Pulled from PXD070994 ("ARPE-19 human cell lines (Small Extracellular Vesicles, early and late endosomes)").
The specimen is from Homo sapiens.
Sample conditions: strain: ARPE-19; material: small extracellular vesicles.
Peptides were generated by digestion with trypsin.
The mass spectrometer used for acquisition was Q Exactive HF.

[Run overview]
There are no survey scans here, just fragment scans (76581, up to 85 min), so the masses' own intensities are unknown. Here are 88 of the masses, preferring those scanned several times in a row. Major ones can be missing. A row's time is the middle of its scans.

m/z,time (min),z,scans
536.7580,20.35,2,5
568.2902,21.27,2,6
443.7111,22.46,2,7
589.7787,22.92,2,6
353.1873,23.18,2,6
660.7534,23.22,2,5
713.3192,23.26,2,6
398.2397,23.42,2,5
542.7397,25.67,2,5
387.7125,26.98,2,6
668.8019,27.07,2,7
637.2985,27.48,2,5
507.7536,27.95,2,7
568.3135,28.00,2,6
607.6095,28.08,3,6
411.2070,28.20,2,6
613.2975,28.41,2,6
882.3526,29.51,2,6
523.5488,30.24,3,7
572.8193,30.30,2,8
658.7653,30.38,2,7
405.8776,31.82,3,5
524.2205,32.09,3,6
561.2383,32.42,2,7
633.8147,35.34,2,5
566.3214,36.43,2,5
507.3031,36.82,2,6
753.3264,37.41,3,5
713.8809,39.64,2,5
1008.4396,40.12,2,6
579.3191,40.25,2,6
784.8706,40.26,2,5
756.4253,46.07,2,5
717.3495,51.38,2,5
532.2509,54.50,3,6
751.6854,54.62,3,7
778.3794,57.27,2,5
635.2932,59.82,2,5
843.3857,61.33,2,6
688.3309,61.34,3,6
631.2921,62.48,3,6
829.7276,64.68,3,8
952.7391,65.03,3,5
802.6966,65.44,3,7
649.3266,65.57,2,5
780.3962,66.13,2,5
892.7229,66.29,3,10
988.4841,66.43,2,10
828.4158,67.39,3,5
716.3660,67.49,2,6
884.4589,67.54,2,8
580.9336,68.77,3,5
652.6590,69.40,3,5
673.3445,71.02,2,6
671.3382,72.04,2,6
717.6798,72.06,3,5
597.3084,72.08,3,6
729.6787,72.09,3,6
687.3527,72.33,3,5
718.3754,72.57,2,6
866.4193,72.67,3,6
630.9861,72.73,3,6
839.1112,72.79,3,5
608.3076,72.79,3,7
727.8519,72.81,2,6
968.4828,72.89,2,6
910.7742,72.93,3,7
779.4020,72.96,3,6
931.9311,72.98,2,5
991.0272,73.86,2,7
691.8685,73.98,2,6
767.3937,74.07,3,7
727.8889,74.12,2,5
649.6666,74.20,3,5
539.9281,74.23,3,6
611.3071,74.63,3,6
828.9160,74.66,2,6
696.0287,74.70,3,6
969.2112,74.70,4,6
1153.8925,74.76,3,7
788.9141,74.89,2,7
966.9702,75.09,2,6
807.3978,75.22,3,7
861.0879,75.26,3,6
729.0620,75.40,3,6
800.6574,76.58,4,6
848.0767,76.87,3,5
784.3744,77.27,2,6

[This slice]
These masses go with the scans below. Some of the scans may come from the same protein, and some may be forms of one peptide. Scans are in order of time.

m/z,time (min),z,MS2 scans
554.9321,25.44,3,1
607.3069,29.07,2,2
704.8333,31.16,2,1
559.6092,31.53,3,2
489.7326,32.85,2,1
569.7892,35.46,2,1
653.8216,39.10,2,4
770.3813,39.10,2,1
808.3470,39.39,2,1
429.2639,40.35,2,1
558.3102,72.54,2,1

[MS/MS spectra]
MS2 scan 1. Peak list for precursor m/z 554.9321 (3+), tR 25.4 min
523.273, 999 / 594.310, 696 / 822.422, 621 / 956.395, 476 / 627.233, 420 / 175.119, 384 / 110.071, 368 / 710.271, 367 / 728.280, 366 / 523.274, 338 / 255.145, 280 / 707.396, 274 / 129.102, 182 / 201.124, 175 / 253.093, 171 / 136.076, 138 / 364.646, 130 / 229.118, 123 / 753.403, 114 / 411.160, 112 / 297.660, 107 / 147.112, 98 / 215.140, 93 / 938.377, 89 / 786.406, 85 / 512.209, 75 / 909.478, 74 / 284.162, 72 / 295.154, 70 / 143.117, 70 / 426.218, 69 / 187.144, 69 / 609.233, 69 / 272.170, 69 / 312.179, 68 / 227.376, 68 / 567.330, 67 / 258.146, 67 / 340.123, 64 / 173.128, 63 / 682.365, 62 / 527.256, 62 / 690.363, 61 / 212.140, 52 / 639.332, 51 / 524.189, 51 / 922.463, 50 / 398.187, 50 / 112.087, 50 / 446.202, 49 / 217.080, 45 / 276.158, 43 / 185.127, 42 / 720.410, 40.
Best match: HDSATDTIDIAPNHR
Match probability: 99%
Protein: TGF-beta receptor type-1 (TGFBR1, P36897)
Annotation: 594.31 y(5); 822.42 y(7); 956.40 b(9); 627.23 b(6); 175.12 y(1); 110.07 Imm-H; 710.27 b(7)-H2O; 728.28 b(7); 523.27 y(4); 707.40 y(6); 201.12 ID-CO internal; 253.09 b(2); 364.65 b(7)²⁺; 229.12 ID internal; 411.16 b(4); 297.66 y(5)²⁺; 215.14 TI internal; 938.38 b(9)-H2O; 512.21 b(5); 295.15 y(2)-NH3; 426.22 y(3); 187.14 TI-CO internal; 609.23 b(6)-H2O; 312.18 y(2); 340.12 b(3); 690.36 y(6)-NH3; 112.09 Imm-R-NH3; 217.08 TD internal; 185.13 IA internal

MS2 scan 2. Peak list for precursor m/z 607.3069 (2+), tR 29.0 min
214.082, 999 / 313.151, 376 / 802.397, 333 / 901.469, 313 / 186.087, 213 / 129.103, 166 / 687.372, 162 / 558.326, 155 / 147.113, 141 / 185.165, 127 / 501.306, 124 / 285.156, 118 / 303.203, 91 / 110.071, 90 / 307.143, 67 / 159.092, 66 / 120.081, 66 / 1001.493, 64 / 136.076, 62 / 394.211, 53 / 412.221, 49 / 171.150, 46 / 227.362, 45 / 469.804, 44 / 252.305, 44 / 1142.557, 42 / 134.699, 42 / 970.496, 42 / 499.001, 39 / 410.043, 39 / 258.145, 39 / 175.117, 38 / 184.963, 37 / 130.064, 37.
Best match: [Formyl]-GGAVVDEGPTGVK
Match probability: 85%
Protein: Monocarboxylate transporter 4 (SLC16A3, O15427)
Annotation: 214.08 b(3); 313.15 b(4); 802.40 y(8); 901.47 y(9); 186.09 a(3); 129.10 y(1)-H2O; 687.37 y(7); 558.33 y(6); 147.11 y(1); 501.31 y(5); 285.16 a(4); 303.20 y(3); 394.21 b(5)-H2O; 412.22 b(5); 258.15 TGV internal

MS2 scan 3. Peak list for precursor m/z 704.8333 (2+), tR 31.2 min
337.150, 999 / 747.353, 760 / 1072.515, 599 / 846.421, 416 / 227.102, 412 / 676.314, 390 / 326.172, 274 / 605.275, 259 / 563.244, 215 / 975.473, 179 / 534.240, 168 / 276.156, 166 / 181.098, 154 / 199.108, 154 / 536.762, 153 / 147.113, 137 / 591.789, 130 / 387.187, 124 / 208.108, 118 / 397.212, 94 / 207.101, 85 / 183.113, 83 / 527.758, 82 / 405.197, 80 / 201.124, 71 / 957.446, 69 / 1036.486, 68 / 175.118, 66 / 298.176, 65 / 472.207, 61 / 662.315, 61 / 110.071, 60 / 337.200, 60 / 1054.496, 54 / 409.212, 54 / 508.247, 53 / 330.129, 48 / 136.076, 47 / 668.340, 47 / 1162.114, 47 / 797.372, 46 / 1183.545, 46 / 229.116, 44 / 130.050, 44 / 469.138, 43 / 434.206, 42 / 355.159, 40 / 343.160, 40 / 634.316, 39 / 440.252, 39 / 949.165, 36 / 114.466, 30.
Best match: unassigned

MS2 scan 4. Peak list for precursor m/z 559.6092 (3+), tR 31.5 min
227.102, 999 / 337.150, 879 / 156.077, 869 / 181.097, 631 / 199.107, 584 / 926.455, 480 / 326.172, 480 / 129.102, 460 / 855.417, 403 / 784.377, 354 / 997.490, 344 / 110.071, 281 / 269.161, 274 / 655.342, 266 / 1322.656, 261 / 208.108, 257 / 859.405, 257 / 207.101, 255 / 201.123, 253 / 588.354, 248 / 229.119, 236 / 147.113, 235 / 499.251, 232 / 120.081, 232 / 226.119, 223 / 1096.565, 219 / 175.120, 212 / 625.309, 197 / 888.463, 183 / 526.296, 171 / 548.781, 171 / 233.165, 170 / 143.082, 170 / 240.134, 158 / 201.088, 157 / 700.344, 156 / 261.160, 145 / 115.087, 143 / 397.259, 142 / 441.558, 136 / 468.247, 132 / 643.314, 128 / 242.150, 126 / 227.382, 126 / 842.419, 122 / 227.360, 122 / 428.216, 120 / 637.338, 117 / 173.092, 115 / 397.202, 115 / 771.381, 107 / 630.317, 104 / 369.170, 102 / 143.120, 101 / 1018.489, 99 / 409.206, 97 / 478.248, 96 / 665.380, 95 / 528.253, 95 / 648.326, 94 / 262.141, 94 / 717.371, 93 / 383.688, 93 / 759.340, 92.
Best match: EPQPEVAAAEEEKLH
Match probability: 99%
Protein: Monocarboxylate transporter 4 (SLC16A3, O15427)
Annotation: 227.10 b(2); 337.15 b(3)-H2O; 156.08 y(1); 199.11 a(2); 926.46 y(8); 326.17 PEV internal; 855.42 y(7); 784.38 y(6); 997.49 y(9); 110.07 Imm-H; 269.16 y(2); 655.34 y(5); 1322.66 y(12); 201.12 EV-CO internal; 229.12 EV internal; 499.25 y(9)²⁺; 226.12 PQ internal; 1096.57 y(10); 526.30 y(4); 548.78 y(10)²⁺; 143.08 AA internal; 201.09 AE internal; 115.09 AA-CO internal; 397.26 y(3); 441.56 y(12)³⁺; 468.25 PEVAA internal; 242.15 VAA internal; 428.22 y(7)²⁺; 637.34 y(5)-H2O; 173.09 AE-CO internal; 383.69 y(6)-H2O²⁺

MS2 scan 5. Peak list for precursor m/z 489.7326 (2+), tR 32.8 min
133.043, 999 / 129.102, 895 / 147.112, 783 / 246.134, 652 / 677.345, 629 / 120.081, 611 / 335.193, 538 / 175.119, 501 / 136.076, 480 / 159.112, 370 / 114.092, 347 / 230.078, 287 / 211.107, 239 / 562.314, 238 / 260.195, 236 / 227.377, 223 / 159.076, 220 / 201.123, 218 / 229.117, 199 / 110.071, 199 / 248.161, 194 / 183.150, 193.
Best match: none found

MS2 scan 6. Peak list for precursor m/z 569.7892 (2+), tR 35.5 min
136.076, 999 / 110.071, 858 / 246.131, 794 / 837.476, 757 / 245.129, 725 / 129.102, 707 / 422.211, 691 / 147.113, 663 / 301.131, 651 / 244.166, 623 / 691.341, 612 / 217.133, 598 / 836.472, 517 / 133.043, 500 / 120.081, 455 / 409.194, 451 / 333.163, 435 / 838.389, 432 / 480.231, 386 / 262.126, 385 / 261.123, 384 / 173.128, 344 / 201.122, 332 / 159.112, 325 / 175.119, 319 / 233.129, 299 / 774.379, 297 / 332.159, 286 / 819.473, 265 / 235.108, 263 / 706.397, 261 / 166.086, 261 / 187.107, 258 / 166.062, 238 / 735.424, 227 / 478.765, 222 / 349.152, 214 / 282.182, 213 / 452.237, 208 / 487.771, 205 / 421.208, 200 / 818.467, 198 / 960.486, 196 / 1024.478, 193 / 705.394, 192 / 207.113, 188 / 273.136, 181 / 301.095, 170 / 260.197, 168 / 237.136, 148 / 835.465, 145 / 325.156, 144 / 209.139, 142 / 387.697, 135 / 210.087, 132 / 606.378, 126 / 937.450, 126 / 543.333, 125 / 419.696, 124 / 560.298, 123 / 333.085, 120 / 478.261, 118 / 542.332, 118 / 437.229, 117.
Best match: LSVM[Oxidation]GC[Carbamidomethyl]DVLK isolated at M+1
Match probability: 99%
Protein: Melanotransferrin (MELTF, P08582)
Annotation: 129.10 y(1)-H2O; 147.11 y(1); 691.34 y(6); 133.04 Imm-C(cam); 838.39 y(7); 173.13 a(2); 201.12 b(2); 774.38 y(7)-CH4SO; 282.18 b(3)-H2O; 960.49 y(9)-CH4SO; 1024.48 y(9); 260.20 y(2); 387.70 y(7)-CH4SO²⁺; 937.45 y(8); 419.70 y(7)²⁺

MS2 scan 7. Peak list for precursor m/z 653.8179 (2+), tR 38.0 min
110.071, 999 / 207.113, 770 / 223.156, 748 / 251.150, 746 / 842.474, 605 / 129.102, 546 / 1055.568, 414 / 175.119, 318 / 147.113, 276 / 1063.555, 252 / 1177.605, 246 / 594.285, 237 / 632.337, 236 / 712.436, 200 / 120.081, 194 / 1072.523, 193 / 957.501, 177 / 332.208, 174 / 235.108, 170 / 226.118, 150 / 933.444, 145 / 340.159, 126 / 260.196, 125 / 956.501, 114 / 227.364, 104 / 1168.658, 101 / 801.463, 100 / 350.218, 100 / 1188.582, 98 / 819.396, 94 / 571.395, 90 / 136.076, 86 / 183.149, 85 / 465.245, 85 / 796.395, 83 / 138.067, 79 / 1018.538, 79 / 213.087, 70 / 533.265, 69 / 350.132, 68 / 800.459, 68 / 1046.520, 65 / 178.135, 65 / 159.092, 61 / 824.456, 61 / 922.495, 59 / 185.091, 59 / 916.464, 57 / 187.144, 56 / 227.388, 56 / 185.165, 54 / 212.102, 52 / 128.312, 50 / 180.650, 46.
Best match: SFDDPIVQTER
Match probability: 99%
Protein: Heat shock 70 kDa protein 4L (HSPA4L, O95757)
Annotation: 207.11 a(2); 842.47 y(7); 175.12 y(1); 632.34 y(5); 120.08 Imm-F; 1072.52 y(9); 957.50 y(8); 235.11 b(2); 533.27 y(4); 350.13 b(3); 824.46 y(7)-H2O
Probably co-isolated: HLVDEPQNLIK (2+, m/z 653.36): 147.11 y(1); 251.15 b(2); 260.20 y(2); 350.22 b(3); 465.25 b(4); 594.29 b(5); 712.44 y(6); 819.40 b(7); 933.44 b(8); 956.50 y(8); 1046.52 b(9); 1055.57 y(9); 1168.66 y(10)

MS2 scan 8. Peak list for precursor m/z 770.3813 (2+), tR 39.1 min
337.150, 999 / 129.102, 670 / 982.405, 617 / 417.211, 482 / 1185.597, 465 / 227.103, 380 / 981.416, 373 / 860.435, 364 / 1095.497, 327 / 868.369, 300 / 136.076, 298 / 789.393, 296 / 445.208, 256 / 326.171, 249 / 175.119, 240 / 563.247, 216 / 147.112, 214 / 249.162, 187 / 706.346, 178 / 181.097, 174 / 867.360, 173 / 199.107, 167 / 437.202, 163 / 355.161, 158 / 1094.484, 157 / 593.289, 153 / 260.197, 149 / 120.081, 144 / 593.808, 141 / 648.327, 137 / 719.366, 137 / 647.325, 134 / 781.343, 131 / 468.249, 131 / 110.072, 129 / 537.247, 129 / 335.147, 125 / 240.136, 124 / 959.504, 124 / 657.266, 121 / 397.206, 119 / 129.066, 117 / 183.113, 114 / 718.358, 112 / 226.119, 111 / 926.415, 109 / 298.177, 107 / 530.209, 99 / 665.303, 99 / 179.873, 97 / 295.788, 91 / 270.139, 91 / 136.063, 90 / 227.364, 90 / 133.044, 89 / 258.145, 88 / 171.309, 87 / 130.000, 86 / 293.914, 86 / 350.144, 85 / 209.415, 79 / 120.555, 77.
Relative to scan 4, this peptide measures about 137.06 Da lighter. Shared peaks include that scan's b(2). Shifted by that mass: that scan's y(3) to 260.20 (y(2) here), y(6) to 647.33 (y(5) here), y(7) to 718.36 (y(6) here), y(8) to 789.39 (y(7) here), y(9) to 860.44 (y(8) here).
Best match: EPQPEVAAAEEEKL
Match probability: 99%
Protein: Monocarboxylate transporter 4 (SLC16A3, O15427)
Annotation: 337.15 b(3)-H2O; 1185.60 y(11); 227.10 b(2); 860.44 y(8); 789.39 y(7); 326.17 PEV internal; 563.25 b(5)-H2O; 199.11 a(2); 355.16 b(3); 260.20 y(2); 648.33 y(12)-H2O²⁺; 647.33 y(5); 959.50 y(9); 397.21 PEVA internal; 718.36 y(6)

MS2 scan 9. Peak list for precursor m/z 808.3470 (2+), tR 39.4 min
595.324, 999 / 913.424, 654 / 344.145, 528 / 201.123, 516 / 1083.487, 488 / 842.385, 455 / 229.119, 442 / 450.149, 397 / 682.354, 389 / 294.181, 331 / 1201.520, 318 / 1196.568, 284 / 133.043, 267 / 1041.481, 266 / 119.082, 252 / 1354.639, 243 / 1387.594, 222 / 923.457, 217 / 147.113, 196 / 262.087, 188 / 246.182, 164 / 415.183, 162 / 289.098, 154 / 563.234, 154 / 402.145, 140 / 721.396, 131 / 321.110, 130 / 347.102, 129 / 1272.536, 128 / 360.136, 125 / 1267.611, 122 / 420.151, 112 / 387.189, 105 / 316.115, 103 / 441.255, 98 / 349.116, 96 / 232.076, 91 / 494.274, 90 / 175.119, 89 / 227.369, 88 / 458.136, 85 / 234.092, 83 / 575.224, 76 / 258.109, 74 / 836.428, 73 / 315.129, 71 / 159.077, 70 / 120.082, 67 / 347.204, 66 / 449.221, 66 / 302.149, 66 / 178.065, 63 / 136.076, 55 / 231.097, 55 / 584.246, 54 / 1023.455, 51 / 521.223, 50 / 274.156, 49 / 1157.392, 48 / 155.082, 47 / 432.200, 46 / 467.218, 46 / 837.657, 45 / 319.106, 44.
Best match: VEDAC[Carbamidomethyl]QAC[Carbamidomethyl]SPGFFK
Match probability: 99%
Protein: Ephrin type-A receptor 2 (EPHA2, P29317)
Annotation: 595.32 y(5); 913.42 y(8); 344.15 b(3); 201.12 a(2); 842.39 y(7); 229.12 b(2); 682.35 y(6); 294.18 y(2); 1201.52 y(10); 133.04 Imm-C(cam); 1041.48 y(9); 1387.59 y(12); 147.11 y(1); 415.18 b(4); 289.10 C[Carbamidomethyl]Q internal; 402.15 C[Carbamidomethyl]SPG internal; 347.10 DAC[Carbamidomethyl] internal; 1272.54 y(11); 360.14 AC[Carbamidomethyl]Q internal; 387.19 a(4); 316.12 EDA internal; 441.26 y(3); 232.08 AC[Carbamidomethyl] internal; 120.08 Imm-F; 449.22 PGFF internal; 302.15 PGF internal; 155.08 PG internal; 319.11 AC[Carbamidomethyl]S internal

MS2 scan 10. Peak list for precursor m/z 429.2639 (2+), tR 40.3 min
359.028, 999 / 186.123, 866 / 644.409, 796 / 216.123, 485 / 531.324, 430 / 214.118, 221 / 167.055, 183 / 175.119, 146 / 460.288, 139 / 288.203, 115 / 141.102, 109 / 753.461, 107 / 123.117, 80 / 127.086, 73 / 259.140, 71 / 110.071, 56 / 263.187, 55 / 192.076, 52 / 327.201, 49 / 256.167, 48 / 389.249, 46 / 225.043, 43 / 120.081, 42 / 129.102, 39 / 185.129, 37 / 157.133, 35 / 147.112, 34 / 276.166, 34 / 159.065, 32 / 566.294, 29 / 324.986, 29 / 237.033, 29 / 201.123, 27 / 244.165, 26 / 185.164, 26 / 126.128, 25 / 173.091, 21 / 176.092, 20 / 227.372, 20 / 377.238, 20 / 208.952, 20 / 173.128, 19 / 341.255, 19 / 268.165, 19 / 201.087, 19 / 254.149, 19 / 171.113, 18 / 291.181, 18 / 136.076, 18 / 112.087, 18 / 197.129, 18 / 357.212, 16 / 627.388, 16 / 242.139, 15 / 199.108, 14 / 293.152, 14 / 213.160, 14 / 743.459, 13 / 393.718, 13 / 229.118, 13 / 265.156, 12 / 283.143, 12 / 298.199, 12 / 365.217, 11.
Best match: NVLAAITR
Match probability: 99%
Protein: Y+L amino acid transporter 2 (SLC7A6, Q92536)
Annotation: 186.12 a(2); 644.41 y(6); 531.32 y(5); 214.12 b(2); 175.12 y(1); 460.29 y(4); 259.14 y(2)-NH3; 327.20 b(3); 256.17 LAA internal; 389.25 y(3); 185.13 LA internal; 157.13 LA-CO internal; 276.17 y(2); 185.16 VL-CO internal; 112.09 Imm-R-NH3; 357.21 AAIT internal; 627.39 y(6)-NH3; 213.16 VL internal

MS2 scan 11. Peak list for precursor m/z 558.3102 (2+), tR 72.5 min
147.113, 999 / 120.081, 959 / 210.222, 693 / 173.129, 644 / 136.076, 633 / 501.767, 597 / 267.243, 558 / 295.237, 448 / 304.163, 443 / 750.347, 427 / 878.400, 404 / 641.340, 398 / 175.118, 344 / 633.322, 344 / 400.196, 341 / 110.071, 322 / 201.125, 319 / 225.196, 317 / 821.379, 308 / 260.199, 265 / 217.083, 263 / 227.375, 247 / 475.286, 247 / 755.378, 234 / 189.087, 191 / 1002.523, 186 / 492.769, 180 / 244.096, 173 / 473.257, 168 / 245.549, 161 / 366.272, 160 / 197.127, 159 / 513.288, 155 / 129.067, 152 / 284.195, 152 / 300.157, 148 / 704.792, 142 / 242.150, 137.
Best match: QDRLNQTLK
Match probability: 98%
Protein: Heat shock 70 kDa protein 4L (HSPA4L, O95757)
Annotation: 147.11 y(1); 400.20 b(3); 260.20 y(2); 755.38 b(6); 244.10 b(2); 513.29 b(4)

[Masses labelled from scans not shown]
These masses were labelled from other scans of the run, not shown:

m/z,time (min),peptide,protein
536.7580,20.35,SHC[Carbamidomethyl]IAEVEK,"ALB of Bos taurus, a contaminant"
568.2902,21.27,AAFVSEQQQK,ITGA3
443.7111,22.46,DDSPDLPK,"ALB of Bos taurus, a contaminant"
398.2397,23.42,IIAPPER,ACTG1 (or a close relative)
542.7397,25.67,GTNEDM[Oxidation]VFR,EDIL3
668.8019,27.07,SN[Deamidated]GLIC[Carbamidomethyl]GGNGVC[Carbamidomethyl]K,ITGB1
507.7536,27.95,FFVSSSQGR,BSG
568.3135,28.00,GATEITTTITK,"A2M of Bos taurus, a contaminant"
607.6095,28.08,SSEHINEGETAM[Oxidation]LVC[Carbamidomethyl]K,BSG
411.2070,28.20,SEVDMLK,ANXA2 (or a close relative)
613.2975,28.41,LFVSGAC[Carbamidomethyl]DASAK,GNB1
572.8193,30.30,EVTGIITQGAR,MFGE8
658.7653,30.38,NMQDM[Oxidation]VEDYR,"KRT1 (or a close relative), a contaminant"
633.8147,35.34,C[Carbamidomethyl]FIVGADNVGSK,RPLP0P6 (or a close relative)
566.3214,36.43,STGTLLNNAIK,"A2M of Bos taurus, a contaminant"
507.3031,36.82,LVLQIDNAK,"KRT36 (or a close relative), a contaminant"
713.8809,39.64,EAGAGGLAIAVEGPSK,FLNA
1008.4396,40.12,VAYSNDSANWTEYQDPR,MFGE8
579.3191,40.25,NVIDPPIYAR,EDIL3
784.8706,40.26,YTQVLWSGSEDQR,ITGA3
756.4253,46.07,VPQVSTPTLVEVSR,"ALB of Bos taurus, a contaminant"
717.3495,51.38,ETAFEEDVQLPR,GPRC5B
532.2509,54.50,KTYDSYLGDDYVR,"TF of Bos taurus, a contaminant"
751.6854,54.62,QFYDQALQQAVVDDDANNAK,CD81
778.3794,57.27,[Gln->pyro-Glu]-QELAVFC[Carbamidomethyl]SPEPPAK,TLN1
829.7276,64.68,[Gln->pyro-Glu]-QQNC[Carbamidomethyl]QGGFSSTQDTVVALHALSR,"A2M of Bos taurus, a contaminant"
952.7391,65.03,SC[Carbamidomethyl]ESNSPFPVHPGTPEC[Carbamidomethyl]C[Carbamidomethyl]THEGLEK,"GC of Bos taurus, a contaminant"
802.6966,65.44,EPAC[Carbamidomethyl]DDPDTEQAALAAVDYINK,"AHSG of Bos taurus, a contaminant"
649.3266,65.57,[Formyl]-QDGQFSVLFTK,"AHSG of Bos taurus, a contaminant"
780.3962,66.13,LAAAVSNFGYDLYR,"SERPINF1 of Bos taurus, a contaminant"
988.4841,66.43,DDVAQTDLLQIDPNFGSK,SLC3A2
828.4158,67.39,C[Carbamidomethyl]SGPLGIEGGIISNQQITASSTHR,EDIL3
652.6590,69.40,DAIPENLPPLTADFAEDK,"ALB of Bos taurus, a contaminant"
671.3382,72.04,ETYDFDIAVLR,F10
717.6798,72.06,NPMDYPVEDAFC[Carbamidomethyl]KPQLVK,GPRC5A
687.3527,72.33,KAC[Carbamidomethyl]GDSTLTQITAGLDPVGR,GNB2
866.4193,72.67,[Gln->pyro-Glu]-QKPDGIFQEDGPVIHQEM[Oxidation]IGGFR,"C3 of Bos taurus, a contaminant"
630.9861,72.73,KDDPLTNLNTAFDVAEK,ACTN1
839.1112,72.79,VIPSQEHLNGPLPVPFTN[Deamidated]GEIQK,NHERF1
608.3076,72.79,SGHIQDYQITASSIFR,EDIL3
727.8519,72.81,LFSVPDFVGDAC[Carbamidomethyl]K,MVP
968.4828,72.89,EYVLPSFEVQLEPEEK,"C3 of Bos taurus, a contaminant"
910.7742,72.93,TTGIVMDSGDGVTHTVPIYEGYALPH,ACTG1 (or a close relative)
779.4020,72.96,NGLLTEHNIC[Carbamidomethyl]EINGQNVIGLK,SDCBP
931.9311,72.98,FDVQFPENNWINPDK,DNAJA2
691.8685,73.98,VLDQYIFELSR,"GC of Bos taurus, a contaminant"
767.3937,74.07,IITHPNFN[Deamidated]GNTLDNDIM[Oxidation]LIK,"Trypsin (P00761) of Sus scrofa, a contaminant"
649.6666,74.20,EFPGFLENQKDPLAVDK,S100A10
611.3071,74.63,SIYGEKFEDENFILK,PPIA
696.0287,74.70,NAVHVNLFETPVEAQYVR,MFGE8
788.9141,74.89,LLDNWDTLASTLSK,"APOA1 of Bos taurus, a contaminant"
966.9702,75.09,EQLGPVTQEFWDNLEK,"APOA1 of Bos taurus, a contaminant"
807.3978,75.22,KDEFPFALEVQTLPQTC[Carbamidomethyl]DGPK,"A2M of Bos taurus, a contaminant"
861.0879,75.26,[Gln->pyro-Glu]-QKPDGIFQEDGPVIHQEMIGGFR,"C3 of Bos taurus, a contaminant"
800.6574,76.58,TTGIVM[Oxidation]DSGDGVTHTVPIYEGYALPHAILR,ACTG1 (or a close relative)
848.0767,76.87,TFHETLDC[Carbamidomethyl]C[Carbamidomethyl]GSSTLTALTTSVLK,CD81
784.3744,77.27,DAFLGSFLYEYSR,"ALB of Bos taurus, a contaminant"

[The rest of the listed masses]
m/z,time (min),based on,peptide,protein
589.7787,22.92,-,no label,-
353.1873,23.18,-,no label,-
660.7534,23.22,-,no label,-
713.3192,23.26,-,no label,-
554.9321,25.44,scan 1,HDSATDTIDIAPNHR,TGFBR1
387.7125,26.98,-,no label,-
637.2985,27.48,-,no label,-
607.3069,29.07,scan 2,[Formyl]-GGAVVDEGPTGVK,SLC16A3
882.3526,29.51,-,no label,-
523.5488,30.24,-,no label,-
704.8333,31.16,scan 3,no label,-
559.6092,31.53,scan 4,EPQPEVAAAEEEKLH,SLC16A3
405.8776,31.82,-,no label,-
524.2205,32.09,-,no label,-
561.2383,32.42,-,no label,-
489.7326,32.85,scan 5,no label,-
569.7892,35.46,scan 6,LSVM[Oxidation]GC[Carbamidomethyl]DVLK isolated at M+1,MELTF
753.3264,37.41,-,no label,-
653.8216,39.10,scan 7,SFDDPIVQTER,HSPA4L
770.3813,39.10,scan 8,EPQPEVAAAEEEKL,SLC16A3
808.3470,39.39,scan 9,VEDAC[Carbamidomethyl]QAC[Carbamidomethyl]SPGFFK,EPHA2
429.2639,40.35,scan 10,NVLAAITR,SLC7A6
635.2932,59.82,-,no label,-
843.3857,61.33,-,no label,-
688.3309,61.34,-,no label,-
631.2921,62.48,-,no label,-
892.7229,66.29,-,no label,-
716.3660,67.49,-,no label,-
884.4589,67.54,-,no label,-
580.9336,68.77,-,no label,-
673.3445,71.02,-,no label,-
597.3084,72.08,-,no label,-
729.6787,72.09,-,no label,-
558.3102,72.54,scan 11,QDRLNQTLK,HSPA4L
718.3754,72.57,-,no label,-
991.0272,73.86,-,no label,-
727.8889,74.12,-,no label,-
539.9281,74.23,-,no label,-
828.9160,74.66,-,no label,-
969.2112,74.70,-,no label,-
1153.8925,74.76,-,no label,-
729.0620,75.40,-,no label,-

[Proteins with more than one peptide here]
- Scans 2, 4 and 8: 3 peptides of Monocarboxylate transporter 4 (SLC16A3, O15427). These scans cover residues 2-14 and 416-430 of its 465 residues.
- Scans 7 and 11: 2 peptides of Heat shock 70 kDa protein 4L (HSPA4L, O95757). These scans cover residues 74-84 and 565-573 of its 839 residues.